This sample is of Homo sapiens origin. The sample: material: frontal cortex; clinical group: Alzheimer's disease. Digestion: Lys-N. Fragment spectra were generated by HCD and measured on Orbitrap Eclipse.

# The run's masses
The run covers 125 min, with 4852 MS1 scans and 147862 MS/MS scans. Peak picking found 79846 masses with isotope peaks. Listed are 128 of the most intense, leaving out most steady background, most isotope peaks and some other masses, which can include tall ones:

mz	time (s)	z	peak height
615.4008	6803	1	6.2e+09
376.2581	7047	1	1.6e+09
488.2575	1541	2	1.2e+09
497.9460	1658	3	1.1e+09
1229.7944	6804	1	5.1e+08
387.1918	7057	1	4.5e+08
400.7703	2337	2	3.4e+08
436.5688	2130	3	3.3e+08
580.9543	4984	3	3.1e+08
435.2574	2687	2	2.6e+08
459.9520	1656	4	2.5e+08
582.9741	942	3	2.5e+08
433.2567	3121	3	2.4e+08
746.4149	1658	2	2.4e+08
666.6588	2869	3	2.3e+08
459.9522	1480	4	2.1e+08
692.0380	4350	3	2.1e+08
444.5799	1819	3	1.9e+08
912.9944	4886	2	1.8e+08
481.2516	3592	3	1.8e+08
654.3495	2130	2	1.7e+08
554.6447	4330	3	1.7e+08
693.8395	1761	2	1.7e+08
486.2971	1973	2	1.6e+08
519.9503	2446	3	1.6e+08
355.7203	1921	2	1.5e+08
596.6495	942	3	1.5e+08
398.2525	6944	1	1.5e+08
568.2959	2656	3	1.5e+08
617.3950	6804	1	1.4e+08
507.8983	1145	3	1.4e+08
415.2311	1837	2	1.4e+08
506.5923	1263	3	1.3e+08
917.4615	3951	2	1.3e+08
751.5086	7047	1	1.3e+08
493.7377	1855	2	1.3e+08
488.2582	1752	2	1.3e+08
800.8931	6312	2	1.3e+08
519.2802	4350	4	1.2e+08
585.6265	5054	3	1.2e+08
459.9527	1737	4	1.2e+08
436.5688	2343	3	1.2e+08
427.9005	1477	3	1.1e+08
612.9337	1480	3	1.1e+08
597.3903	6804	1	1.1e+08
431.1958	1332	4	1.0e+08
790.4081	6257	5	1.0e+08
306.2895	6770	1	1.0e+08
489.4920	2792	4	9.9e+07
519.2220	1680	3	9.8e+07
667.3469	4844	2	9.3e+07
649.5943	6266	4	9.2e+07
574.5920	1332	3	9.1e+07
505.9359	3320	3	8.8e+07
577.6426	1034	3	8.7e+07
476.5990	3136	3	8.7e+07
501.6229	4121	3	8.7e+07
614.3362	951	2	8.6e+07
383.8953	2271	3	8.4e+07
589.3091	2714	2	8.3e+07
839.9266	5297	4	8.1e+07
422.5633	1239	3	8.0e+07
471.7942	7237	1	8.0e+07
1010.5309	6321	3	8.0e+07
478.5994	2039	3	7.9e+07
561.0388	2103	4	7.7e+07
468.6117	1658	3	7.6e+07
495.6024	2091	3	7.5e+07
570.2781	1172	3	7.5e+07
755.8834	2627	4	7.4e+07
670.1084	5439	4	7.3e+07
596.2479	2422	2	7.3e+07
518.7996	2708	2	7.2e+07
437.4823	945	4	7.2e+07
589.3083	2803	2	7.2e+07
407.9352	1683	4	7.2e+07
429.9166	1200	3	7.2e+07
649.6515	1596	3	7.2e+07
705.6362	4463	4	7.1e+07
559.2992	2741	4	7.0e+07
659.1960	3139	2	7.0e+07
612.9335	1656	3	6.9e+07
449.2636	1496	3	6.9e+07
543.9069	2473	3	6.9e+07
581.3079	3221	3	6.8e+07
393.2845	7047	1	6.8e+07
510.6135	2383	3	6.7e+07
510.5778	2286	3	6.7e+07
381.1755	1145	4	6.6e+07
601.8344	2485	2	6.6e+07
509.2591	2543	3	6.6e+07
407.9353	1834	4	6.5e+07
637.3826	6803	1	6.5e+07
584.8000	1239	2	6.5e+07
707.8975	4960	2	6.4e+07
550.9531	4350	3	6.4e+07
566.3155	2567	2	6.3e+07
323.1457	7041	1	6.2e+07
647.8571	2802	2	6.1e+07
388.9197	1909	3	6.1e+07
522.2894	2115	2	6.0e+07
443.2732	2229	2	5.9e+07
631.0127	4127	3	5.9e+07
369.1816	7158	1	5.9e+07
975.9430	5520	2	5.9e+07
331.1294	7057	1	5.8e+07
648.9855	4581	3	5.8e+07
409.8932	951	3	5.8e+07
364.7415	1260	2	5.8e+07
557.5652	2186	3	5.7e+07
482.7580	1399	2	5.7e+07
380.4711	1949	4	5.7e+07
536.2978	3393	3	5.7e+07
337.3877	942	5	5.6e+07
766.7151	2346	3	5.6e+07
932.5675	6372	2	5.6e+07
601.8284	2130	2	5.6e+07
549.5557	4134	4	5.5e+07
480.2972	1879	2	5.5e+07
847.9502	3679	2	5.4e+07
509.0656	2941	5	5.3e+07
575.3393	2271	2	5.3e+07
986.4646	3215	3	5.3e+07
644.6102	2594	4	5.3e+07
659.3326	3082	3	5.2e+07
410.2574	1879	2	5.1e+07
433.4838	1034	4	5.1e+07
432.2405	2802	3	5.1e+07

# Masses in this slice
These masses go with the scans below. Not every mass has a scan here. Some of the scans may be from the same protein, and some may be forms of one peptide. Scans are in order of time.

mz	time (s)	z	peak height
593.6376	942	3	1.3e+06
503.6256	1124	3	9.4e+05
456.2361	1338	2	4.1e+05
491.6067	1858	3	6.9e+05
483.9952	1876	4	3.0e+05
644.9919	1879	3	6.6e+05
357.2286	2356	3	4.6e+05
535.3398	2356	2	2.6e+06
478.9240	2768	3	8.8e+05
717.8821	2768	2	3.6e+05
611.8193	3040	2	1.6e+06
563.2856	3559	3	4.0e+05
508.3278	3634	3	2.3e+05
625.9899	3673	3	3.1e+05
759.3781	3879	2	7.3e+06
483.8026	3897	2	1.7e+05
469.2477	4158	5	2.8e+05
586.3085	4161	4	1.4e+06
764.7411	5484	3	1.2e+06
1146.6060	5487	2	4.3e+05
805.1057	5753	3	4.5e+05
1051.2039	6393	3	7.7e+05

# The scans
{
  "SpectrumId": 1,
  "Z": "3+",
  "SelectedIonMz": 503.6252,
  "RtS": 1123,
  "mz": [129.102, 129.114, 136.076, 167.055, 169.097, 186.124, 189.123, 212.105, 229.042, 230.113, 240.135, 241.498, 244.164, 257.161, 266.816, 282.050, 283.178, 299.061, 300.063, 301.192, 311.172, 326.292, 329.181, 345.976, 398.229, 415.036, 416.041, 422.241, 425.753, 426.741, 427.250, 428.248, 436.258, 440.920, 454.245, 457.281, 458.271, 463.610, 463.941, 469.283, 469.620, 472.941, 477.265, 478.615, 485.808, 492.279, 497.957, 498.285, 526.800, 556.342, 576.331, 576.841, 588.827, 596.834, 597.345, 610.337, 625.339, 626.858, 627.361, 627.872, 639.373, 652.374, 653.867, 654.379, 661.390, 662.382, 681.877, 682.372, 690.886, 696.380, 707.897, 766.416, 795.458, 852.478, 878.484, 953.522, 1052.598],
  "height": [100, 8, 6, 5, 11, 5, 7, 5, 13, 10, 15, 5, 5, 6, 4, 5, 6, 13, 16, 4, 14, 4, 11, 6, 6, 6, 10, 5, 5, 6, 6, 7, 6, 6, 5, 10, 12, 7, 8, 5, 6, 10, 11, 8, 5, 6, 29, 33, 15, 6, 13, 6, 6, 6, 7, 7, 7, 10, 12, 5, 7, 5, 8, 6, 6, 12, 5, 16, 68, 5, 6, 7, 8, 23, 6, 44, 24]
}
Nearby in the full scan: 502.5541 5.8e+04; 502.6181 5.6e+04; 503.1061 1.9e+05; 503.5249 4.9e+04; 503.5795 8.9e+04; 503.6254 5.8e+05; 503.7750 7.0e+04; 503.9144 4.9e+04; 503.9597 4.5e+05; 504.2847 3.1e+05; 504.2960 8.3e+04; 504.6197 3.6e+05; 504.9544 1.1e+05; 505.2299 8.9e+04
Sequences that fit:
- KGATVVTGGKRHQLG: 0.99
Peaks accounted for: 129.11 [R immonium], 169.10 [b2-NH3], 186.12 [b2], 189.12 [y2], 212.11 [internal GAT-H2O], 230.11 [internal GAT], 240.14 [b3-NH3], 257.16 [b3], 329.18 [internal GATV], 398.23 [y7++], 426.74 [y8++], 454.25 [y4], 457.28 [b5], 477.27 [y9++], 497.96 [precursor-NH3+++], 526.80 [y10++], 556.34 [b6], 576.33 [y11++], 610.34 [y5], 626.86 [y12++], 627.36 [y12++ isotope], 639.37 [b7-H2O], 652.37 [b13-NH3++], 653.87 [y13-NH3++], 662.38 [y13++], 681.88 [y14-H2O++], 682.37 [y14-NH3++], 690.89 [y14++], 795.46 [y7], 852.48 [y8], 953.52 [y9], 1052.60 [y10]

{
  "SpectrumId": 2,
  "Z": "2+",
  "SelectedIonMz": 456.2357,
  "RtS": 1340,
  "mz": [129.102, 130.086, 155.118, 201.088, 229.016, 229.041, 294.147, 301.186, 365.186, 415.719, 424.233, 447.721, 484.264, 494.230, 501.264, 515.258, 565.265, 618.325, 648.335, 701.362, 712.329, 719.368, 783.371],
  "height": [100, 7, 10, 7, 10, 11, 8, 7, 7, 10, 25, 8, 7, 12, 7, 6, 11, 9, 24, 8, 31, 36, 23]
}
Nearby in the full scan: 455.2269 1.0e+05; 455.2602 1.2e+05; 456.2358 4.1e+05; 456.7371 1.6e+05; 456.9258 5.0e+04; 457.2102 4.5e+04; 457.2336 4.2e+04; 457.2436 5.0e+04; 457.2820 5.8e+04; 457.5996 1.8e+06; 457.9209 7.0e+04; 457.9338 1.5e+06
Sequences that fit:
- KAFAEAM[Oxidation]K: 0.99
Peaks accounted for: 129.10 [y1-H2O], 130.09 [y1-NH3], 294.15 [y2], 301.19 [y3-CH4SO], 365.19 [y3], 447.72 [precursor-NH3++], 494.23 [y4], 501.26 [y5-CH4SO], 565.27 [y5], 618.33 [b6], 648.34 [y6-CH4SO], 701.36 [b7-CH4SO], 712.33 [y6], 719.37 [y7-CH4SO], 783.37 [y7]

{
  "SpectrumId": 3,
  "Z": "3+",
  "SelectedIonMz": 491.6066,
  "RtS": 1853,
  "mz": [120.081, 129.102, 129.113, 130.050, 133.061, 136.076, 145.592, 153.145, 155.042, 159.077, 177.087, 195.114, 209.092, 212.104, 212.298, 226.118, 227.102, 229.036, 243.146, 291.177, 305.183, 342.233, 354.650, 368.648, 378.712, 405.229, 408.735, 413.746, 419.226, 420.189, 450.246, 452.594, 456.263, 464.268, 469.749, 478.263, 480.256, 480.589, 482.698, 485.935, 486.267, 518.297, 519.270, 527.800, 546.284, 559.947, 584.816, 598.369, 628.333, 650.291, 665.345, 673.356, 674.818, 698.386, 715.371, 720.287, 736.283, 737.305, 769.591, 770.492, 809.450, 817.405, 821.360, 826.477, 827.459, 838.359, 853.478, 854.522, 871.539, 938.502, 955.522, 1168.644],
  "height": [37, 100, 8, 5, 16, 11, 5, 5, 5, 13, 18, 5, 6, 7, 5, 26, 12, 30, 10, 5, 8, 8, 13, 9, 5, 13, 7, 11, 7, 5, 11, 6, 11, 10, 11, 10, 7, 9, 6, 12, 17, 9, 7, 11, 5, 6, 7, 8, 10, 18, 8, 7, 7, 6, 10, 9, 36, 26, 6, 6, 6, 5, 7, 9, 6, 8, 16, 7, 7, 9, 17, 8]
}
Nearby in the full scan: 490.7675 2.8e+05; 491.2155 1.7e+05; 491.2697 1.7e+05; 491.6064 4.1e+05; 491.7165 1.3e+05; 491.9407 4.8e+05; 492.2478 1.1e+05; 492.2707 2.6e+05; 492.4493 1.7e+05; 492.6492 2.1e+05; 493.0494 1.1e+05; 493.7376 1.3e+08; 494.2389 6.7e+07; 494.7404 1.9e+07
Sequences that fit:
- KLRAELDEVNKSA: 0.99
Peaks accounted for: 129.11 [R immonium], 159.08 [y2-H2O], 177.09 [y2], 291.18 [b5-NH3++], 305.18 [y3], 405.23 [b7-NH3++], 413.75 [b7++], 419.23 [y4], 469.75 [b8-NH3++], 478.26 [b8++], 485.94 [precursor-NH3+++], 486.27 [precursor-NH3+++ isotope], 518.30 [y5], 527.80 [b9++], 584.82 [b10++], 598.37 [b5], 809.45 [b7-NH3], 826.48 [b7], 938.50 [b8-NH3], 955.52 [b8], 1168.64 [b10]

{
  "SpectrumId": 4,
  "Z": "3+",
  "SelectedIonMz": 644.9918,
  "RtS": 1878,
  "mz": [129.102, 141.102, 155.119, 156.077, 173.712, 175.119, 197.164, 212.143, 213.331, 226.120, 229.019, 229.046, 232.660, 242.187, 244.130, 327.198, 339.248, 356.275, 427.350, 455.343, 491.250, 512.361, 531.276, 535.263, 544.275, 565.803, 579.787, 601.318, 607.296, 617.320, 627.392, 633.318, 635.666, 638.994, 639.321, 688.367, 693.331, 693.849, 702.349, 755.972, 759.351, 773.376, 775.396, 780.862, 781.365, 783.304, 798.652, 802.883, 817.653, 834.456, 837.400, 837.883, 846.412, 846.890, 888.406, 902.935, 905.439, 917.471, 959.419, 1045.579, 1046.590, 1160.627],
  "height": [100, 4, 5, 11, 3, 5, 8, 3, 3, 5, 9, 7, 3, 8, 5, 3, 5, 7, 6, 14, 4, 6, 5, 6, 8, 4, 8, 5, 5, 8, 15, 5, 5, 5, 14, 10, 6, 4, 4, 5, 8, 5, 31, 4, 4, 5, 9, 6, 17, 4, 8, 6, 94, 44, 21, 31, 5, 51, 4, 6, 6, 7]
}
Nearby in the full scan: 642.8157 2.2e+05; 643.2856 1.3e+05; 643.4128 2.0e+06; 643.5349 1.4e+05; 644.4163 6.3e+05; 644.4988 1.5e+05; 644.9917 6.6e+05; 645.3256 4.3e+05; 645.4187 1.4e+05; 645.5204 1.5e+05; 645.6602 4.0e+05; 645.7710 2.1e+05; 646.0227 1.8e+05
Sequences that fit:
- KLSSDQNDKAASAAREEL: 0.99
Peaks accounted for: 242.19 [b2], 531.28 [b5], 535.26 [b10-H2O++], 544.28 [b10++], 579.79 [b11++], 617.32 [y5], 638.99 [precursor-H2O+++], 639.32 [precursor-NH3+++], 688.37 [y6], 693.33 [y13-NH3++], 759.35 [y14++], 773.38 [b7], 775.40 [y7], 802.88 [y15++], 837.40 [y16-H2O++], 837.88 [y16-NH3++], 888.41 [b8], 902.94 [y17++], 917.47 [y9], 1045.58 [y10], 1046.59 [y10 isotope]

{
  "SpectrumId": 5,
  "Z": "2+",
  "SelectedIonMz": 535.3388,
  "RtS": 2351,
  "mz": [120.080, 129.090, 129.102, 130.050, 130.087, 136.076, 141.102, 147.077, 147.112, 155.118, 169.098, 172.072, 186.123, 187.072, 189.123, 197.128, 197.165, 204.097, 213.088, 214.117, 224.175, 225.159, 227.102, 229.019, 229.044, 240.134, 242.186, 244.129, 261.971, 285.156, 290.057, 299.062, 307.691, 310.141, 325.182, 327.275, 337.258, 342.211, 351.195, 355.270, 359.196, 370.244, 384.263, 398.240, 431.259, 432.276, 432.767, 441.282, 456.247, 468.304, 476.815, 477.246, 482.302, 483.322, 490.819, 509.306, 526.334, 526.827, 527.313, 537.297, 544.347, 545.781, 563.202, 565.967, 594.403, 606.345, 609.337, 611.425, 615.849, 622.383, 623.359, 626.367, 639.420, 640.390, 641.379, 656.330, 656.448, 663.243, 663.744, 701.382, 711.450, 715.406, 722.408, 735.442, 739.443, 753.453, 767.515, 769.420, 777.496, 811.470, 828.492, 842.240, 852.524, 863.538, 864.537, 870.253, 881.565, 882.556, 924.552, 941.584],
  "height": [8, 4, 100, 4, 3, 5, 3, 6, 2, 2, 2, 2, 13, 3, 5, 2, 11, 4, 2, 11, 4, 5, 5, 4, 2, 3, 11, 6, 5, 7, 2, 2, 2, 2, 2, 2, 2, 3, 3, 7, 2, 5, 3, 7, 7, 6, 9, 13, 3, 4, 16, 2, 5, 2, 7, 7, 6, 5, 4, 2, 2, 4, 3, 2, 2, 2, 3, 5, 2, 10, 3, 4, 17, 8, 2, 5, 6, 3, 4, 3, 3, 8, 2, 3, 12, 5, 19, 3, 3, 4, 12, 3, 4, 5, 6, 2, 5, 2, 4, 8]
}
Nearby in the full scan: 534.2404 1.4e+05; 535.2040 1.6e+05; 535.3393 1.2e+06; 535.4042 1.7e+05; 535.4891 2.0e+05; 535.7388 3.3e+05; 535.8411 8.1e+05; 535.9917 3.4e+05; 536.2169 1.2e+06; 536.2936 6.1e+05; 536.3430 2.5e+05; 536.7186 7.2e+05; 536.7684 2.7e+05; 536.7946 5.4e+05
Sequences that fit:
- KLLGNIKNVA: 0.99
Peaks accounted for: 189.12 [y2], 224.18 [b2-H2O], 225.16 [b2-NH3], 242.19 [b2], 285.16 [y3-H2O], 327.28 [a3], 337.26 [b3-H2O], 342.21 [internal KNV], 355.27 [b3], 384.26 [b7++], 398.24 [internal LLGN], 431.26 [y4], 432.28 [b8-H2O++], 432.77 [b8-NH3++], 441.28 [b8++], 482.30 [b9-NH3++], 490.82 [b9++], 509.31 [b5-NH3], 526.33 [b5], 526.83 [precursor-NH3++], 527.31 [y5-NH3], 544.35 [y5], 611.43 [a6], 622.38 [b6-NH3], 639.42 [b6], 715.41 [y7], 767.52 [b7], 811.47 [y8-NH3], 828.49 [y8], 863.54 [b8-H2O], 864.54 [b8-NH3], 881.57 [b8], 924.55 [y9-NH3], 941.58 [y9]

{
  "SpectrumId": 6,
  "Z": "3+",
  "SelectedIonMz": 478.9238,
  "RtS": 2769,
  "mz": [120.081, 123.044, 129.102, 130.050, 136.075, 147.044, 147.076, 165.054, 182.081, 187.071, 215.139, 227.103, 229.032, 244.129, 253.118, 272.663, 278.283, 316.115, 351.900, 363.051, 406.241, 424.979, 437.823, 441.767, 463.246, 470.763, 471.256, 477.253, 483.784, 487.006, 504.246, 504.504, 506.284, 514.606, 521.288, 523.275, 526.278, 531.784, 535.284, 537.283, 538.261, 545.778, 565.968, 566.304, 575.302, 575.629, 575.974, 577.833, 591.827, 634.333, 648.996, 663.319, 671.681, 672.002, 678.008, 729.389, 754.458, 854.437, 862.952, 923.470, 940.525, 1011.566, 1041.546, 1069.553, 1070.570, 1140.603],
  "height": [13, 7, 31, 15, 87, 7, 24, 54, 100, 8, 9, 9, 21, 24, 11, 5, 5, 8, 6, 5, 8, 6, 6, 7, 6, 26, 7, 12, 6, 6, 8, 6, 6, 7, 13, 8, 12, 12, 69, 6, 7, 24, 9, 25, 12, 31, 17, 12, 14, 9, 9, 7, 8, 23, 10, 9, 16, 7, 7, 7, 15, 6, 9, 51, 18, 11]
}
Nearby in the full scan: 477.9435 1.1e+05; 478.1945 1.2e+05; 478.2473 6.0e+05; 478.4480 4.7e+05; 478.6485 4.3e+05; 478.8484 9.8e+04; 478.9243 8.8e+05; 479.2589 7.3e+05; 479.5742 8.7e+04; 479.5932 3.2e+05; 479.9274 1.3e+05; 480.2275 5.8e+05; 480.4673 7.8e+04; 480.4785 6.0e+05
Sequences that fit:
- KRQVLEGEEIAY: 0.99
Peaks accounted for: 136.08 [Y immonium], 182.08 [y1], 253.12 [y2], 316.12 [internal EGE], 406.24 [b7++], 470.76 [b8++], 526.28 [b9-H2O++], 535.28 [b9++], 591.83 [b10++], 754.46 [b6], 940.53 [b8], 1069.55 [b9]

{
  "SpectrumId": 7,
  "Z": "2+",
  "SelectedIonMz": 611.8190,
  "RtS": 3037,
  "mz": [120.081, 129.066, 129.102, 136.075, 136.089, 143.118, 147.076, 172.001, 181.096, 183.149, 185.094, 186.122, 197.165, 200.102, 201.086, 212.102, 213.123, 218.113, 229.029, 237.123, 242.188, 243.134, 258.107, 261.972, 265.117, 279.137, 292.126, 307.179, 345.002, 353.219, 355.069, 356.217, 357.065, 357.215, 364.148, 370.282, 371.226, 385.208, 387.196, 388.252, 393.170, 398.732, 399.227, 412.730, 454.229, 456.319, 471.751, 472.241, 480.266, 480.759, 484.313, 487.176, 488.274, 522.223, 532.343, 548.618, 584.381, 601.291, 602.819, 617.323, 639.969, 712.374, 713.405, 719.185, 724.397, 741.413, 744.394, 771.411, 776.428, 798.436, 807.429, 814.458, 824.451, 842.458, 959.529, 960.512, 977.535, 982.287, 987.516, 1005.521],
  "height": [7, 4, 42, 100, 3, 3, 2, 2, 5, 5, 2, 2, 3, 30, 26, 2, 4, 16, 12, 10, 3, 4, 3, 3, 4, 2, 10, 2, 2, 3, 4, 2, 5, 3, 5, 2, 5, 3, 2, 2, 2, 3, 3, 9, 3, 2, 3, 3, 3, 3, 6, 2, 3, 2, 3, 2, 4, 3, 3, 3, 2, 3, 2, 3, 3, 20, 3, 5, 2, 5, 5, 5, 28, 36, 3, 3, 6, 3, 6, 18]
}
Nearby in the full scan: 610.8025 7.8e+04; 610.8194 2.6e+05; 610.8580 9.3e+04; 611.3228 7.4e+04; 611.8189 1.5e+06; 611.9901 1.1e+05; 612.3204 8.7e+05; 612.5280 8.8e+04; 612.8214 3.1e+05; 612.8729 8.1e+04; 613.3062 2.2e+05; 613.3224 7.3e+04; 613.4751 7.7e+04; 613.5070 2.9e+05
Sequences that fit:
- KLELEQTYQA: 0.99
Peaks accounted for: 136.08 [Y immonium], 200.10 [y2-H2O], 201.09 [y2-NH3], 218.11 [y2], 237.12 [internal TY-CO], 242.19 [b2], 243.13 [internal LE], 258.11 [internal EQ], 265.12 [internal TY], 292.13 [internal YQ], 307.18 [b5++], 353.22 [b3-H2O], 356.22 [internal LEL], 364.15 [y3-NH3], 371.23 [b3], 412.73 [b7-H2O++], 456.32 [a4], 472.24 [internal LEQT], 484.31 [b4], 602.82 [precursor-H2O++], 724.40 [b6-NH3], 741.41 [b6], 824.45 [b7-H2O], 842.46 [b7], 987.52 [b8-H2O], 1005.52 [b8]

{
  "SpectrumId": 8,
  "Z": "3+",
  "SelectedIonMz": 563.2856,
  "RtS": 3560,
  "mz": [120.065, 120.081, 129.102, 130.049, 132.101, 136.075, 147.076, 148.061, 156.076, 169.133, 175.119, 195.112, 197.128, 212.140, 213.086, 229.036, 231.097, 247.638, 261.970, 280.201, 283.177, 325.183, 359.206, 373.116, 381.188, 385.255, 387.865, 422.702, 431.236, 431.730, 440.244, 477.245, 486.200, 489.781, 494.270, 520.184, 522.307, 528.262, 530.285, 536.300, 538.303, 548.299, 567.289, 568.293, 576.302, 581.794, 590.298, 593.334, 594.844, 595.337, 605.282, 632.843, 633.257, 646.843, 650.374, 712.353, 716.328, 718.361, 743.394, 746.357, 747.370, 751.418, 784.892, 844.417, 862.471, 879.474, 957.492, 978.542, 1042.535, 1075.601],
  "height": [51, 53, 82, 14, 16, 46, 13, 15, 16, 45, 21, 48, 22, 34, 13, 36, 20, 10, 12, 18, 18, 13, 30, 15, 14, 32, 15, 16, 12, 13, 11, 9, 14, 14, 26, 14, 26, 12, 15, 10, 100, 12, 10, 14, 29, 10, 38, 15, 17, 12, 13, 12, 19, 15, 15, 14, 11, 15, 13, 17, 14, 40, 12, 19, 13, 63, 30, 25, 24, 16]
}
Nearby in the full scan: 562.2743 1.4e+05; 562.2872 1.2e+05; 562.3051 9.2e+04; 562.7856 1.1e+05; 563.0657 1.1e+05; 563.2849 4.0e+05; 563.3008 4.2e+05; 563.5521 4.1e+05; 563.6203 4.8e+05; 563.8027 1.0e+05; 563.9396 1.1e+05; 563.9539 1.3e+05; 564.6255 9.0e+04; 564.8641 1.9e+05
Sequences that fit:
- KDHLVTAYNHLFET: 0.99
Peaks accounted for: 120.07 [y1], 120.08 [F immonium], 136.08 [Y immonium], 231.10 [y2-H2O], 247.64 [b4++], 381.19 [b3], 477.25 [b4-NH3], 494.27 [b4], 581.79 [b10-NH3++], 590.30 [b10++], 593.33 [b5], 646.84 [b11++], 784.89 [b13++], 844.42 [precursor++], 1042.54 [b9]

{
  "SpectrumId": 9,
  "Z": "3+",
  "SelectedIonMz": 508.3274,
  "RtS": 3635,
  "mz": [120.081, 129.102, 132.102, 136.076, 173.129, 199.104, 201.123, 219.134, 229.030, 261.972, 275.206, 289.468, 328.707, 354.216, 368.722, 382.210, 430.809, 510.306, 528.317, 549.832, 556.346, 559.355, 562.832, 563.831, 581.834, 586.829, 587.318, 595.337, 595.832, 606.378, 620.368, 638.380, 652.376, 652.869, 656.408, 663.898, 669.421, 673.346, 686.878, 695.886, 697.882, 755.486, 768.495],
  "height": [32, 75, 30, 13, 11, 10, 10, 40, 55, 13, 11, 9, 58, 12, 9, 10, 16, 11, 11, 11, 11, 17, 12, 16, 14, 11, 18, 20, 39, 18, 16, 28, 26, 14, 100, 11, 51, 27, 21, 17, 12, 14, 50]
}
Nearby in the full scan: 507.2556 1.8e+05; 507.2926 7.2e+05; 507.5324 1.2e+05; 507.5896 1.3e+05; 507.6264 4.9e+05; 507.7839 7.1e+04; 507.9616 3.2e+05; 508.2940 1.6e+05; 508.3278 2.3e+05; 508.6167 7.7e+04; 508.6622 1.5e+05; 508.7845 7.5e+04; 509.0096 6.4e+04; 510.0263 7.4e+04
Sequences that fit: not identified

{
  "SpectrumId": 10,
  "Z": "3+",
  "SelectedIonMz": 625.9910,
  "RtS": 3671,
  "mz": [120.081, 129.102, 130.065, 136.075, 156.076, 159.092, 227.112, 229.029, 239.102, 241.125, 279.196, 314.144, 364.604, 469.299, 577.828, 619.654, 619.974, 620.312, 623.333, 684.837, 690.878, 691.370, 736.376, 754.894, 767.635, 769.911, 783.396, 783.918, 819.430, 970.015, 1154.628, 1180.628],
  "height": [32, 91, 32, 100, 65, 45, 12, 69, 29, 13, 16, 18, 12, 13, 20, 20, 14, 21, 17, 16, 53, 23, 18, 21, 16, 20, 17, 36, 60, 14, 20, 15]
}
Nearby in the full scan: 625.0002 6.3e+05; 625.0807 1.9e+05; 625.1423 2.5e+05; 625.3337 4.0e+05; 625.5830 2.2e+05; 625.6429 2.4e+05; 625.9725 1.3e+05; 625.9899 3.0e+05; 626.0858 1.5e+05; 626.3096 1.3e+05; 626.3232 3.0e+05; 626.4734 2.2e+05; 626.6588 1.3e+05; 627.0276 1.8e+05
Sequences that fit:
- KGEKARLEIEPEWAYG: 0.90
Peaks accounted for: 136.08 [Y immonium], 159.09 [W immonium], 239.10 [y2], 577.83 [b10++], 620.31 [precursor-NH3+++], 690.88 [b12++], 783.92 [b13++], 819.43 [b14++]

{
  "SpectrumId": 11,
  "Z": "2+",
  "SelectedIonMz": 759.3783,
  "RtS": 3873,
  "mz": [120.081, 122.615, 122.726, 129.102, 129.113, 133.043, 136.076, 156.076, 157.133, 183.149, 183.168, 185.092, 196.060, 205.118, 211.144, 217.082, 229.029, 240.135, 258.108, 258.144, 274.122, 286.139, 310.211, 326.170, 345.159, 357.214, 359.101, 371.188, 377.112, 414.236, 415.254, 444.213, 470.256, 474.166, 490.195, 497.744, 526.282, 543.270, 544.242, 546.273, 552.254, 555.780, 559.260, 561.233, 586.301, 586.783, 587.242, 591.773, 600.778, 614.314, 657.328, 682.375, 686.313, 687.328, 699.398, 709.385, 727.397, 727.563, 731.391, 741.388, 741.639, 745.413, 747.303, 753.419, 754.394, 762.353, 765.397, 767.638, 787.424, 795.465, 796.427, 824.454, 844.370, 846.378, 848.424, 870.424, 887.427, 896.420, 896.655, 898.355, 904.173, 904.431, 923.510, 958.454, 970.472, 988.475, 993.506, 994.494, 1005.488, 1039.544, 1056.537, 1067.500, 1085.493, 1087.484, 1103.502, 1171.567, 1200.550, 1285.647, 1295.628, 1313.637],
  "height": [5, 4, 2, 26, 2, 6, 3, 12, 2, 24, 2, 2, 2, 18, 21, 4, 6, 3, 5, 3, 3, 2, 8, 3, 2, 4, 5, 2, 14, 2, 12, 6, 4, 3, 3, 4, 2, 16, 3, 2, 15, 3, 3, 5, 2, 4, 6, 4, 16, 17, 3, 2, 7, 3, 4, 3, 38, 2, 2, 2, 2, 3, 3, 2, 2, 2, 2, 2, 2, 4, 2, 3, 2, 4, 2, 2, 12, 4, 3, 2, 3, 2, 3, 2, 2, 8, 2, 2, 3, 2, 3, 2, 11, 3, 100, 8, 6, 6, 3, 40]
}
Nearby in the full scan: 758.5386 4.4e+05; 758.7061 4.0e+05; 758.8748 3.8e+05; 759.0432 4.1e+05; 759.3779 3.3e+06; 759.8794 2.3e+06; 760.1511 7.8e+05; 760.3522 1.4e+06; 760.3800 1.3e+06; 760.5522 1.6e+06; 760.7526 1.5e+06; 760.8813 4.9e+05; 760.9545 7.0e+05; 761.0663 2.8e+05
Sequences that fit:
- KEVGEAIC[Carbamidomethyl]TDPLVS: 0.99
Peaks accounted for: 133.04 [C(cam) immonium], 183.15 [internal PL-CO], 205.12 [y2], 211.14 [internal PL], 217.08 [internal TD], 240.14 [b2-H2O], 258.11 [internal GEA], 258.14 [b2], 274.12 [internal IC[Carbamidomethyl]], 286.14 [internal EVG], 310.21 [internal PLV], 326.17 [internal DPL], 345.16 [internal AIC[Carbamidomethyl]], 357.21 [b3], 359.10 [internal C[Carbamidomethyl]TD-H2O], 377.11 [internal C[Carbamidomethyl]TD], 414.24 [b4], 415.25 [y4], 444.21 [b8++], 474.17 [internal C[Carbamidomethyl]TDP], 490.20 [internal IC[Carbamidomethyl]TD], 543.27 [b5], 552.25 [b10++], 591.77 [b11-H2O++], 600.78 [b11++], 614.31 [b6], 657.33 [b12++], 699.40 [a7], 709.39 [b7-H2O], 727.40 [b7], 887.43 [b8], 904.43 [y8], 970.47 [b9-H2O], 988.48 [b9], 1085.49 [b10-H2O], 1103.50 [b10], 1200.55 [b11], 1285.65 [a12], 1295.63 [b12-H2O], 1313.64 [b12]

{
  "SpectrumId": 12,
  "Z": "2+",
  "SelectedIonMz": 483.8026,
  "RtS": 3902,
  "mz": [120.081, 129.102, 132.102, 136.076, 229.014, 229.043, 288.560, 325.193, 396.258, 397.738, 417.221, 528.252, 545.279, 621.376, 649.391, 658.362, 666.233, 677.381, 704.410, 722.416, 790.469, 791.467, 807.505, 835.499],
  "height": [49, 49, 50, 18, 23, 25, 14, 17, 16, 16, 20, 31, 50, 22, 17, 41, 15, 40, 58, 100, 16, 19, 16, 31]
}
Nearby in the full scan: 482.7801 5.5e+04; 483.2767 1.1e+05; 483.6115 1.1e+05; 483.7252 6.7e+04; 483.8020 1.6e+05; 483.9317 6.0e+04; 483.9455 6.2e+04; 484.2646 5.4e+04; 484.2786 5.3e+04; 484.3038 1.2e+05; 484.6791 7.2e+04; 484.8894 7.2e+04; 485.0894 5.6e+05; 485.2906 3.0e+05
Sequences that fit:
- KGPLPAGTIL: 0.90
Peaks accounted for: 132.10 [y1], 396.26 [b4], 704.41 [b8-H2O], 722.42 [b8], 807.51 [a9], 835.50 [b9]
Apparently also in the isolation window: M[Oxidation]IRFILIQNRAG/3 at m/z 483.28, with 417.22 [y4], 545.28 [y5], 658.36 [y6], 677.38 [b5]

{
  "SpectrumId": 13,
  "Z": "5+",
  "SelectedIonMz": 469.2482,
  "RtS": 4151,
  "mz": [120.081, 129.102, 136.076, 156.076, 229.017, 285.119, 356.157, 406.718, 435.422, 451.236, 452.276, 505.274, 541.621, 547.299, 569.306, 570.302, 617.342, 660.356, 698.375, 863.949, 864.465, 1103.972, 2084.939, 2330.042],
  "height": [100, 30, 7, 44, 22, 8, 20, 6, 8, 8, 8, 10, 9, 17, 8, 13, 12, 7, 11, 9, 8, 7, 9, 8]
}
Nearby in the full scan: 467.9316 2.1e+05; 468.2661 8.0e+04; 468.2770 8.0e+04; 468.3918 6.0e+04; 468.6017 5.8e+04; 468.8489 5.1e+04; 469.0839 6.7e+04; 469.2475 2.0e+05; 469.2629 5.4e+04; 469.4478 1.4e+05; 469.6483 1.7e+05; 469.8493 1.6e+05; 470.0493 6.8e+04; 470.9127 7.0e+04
Sequences that fit:
- KKDIIKFLQEHGSDSFLAEH: 0.90
Peaks accounted for: 120.08 [F immonium], 129.10 [b2++], 156.08 [y1], 285.12 [y2], 356.16 [y3], 451.24 [y4-H2O], 547.30 [b14+++], 863.95 [b15++]

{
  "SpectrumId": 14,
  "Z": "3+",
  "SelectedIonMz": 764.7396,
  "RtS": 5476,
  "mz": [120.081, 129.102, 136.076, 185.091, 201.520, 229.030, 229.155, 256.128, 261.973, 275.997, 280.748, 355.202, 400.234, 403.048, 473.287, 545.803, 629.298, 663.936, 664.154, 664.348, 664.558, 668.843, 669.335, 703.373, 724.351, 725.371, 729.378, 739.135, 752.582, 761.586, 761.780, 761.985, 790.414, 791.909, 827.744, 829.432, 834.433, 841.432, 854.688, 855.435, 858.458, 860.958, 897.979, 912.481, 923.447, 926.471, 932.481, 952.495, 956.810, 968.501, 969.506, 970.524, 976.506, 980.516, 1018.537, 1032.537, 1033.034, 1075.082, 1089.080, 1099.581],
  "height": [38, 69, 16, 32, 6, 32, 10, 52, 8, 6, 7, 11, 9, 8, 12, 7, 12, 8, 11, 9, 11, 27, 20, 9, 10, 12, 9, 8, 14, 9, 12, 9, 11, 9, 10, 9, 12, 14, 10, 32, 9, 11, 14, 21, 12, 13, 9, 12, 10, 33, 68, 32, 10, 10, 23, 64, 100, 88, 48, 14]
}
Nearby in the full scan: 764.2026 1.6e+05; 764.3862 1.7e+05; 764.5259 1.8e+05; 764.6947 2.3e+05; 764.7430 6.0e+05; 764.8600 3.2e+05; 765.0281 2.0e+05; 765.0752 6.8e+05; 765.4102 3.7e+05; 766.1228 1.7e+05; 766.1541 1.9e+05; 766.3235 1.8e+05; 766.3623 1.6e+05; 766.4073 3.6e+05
Sequences that fit:
- [Acetyl]-AAAVPQRAWTVEQLRSEQLP: 0.90
Peaks accounted for: 185.09 [b2], 229.16 [y2], 256.13 [b3], 355.20 [b4], 703.37 [y18+++], 729.38 [y6], 790.41 [b8-NH3], 912.48 [y15-NH3++], 968.50 [b17++], 969.51 [y16++], 970.52 [y8], 976.51 [b9-NH3], 1032.54 [b18++], 1033.03 [b18++ isotope], 1089.08 [b19++], 1099.58 [y9]

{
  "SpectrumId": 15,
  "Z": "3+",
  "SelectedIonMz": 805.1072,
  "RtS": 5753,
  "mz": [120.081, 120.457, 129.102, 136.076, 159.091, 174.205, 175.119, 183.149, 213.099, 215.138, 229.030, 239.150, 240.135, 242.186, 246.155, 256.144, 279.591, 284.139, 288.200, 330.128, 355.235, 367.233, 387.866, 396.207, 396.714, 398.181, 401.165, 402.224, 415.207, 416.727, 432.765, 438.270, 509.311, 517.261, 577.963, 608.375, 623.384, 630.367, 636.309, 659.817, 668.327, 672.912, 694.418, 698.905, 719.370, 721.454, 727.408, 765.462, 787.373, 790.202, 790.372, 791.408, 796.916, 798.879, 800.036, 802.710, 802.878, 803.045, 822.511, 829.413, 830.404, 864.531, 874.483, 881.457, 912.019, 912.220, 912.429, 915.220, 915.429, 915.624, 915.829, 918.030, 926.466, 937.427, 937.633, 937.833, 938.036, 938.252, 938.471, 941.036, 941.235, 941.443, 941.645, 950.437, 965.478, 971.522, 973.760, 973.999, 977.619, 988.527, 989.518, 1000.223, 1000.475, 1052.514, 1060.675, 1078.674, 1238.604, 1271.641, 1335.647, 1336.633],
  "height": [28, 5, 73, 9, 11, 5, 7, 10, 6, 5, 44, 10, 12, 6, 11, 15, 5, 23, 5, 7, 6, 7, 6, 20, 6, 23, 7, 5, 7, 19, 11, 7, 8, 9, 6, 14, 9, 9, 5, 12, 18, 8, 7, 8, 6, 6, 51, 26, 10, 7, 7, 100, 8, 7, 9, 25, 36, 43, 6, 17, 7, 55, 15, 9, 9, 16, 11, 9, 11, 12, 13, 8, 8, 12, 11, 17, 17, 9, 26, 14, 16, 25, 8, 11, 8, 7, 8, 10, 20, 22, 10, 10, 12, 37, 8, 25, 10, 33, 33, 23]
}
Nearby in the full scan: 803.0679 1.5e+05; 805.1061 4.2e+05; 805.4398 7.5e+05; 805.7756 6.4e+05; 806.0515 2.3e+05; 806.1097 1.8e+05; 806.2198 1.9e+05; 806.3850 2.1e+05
Sequences that fit:
- KQPIGVAAVITPWNFPSAM[Oxidation]ITR: 0.99
Peaks accounted for: 120.08 [b2-H2O++], 159.09 [W immonium], 175.12 [y1], 239.15 [b2-H2O], 240.14 [b2-NH3], 355.24 [internal AAVI], 367.23 [internal PIGV], 396.21 [y7++], 398.18 [internal PWN], 432.77 [b9++], 438.27 [internal PIGVA], 509.31 [internal PIGVAA], 623.38 [b6], 659.82 [y11-NH3++], 668.33 [y11++], 694.42 [b7], 727.41 [y7-CH4SO], 765.46 [b8], 791.41 [y7], 864.53 [b9], 938.47 [y8], 974.00 [y18++], 977.62 [b10], 1052.51 [y9], 1078.67 [b11], 1238.60 [y10], 1335.65 [y11]

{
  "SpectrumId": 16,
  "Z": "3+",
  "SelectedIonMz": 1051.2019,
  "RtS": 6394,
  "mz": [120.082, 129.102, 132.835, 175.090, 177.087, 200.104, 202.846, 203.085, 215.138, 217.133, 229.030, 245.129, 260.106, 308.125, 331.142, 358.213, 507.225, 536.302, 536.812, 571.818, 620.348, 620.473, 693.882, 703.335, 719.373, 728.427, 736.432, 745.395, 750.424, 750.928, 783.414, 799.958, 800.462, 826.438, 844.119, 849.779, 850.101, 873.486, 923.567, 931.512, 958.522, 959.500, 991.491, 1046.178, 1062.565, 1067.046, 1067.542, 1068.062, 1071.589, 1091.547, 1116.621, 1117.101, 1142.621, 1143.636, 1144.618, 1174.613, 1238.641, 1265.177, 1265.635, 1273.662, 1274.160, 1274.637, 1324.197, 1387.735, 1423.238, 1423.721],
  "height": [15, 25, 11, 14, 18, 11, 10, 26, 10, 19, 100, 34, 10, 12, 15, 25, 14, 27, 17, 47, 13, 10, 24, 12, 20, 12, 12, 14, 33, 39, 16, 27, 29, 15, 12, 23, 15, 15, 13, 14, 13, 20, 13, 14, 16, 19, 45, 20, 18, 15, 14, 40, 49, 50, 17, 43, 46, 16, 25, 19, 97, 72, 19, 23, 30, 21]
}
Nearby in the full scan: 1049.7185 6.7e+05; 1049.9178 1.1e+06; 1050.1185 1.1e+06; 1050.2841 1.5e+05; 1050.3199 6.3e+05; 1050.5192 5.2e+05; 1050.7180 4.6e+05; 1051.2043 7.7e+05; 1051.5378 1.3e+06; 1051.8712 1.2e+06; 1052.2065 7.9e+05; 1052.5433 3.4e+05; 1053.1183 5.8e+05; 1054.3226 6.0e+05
Sequences that fit:
- KRVSMELGGLAPFIVFDSANVDQAVAGAMAS: 0.90
Peaks accounted for: 120.08 [F immonium], 177.09 [y2], 200.10 [internal AGA], 260.11 [internal GAM], 308.13 [y3], 331.14 [internal AGAM], 358.21 [internal PFI], 507.23 [y6], 536.30 [b10++], 571.82 [b11++], 620.35 [b12++], 693.88 [b13++], 719.37 [internal PFIVFD], 750.42 [b14++], 750.93 [b14++ isotope], 799.96 [b15++], 800.46 [b15++ isotope], 873.49 [b16++], 958.52 [b9], 1067.05 [b20++], 1067.54 [b20++ isotope], 1071.59 [b10], 1142.62 [b11], 1273.66 [b24++]

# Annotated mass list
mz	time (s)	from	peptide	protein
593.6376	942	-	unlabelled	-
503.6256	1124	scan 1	KGATVVTGGKRHQLG	ALDH5A1
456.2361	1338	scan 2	KAFAEAM[Oxidation]K	ALDH5A1
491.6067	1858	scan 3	KLRAELDEVNKSA	LMNB2
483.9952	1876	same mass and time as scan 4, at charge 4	KLSSDQNDKAASAAREEL	LMNB2
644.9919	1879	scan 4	KLSSDQNDKAASAAREEL	LMNB2
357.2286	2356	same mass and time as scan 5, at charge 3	KLLGNIKNVA	FKBP3
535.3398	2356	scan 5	KLLGNIKNVA	FKBP3
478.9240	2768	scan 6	KRQVLEGEEIAY	LMNB2
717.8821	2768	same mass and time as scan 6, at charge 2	KRQVLEGEEIAY	LMNB2
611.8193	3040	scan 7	KLELEQTYQA	LMNB2
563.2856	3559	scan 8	KDHLVTAYNHLFET	FKBP3
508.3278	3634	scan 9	unlabelled	-
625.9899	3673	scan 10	KGEKARLEIEPEWAYG	FKBP3
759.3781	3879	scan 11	KEVGEAIC[Carbamidomethyl]TDPLVS	ALDH5A1
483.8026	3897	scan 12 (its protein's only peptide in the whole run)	KGPLPAGTIL	HCFC1 (rests on one peptide)
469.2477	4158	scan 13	KKDIIKFLQEHGSDSFLAEH	FKBP3
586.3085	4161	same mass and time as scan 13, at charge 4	KKDIIKFLQEHGSDSFLAEH	FKBP3
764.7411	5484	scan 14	[Acetyl]-AAAVPQRAWTVEQLRSEQLP	FKBP3
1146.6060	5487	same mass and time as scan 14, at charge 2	[Acetyl]-AAAVPQRAWTVEQLRSEQLP	FKBP3
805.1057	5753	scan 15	KQPIGVAAVITPWNFPSAM[Oxidation]ITR	ALDH5A1
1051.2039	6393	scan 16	KRVSMELGGLAPFIVFDSANVDQAVAGAMAS	ALDH5A1

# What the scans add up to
- Scans 1, 2, 11, 15 and 16: 5 peptides of Succinate-semialdehyde dehydrogenase, mitochondrial (ALDH5A1, P51649). These scans cover residues 192-213, 265-278, 301-331, 358-365 and 402-416 of its 535 residues.
- Scans 3, 4, 6 and 7: 4 peptides of Lamin-B2 (LMNB2, Q03252). These scans cover residues 123-135, 275-284, 290-307 and 504-515 of its 620 residues.
- Scans 5, 8, 10, 13 and 14: 5 peptides of Peptidyl-prolyl cis-trans isomerase FKBP3 (FKBP3, Q00688). These scans cover residues 2-51, 56-69 and 184-199 of its 224 residues.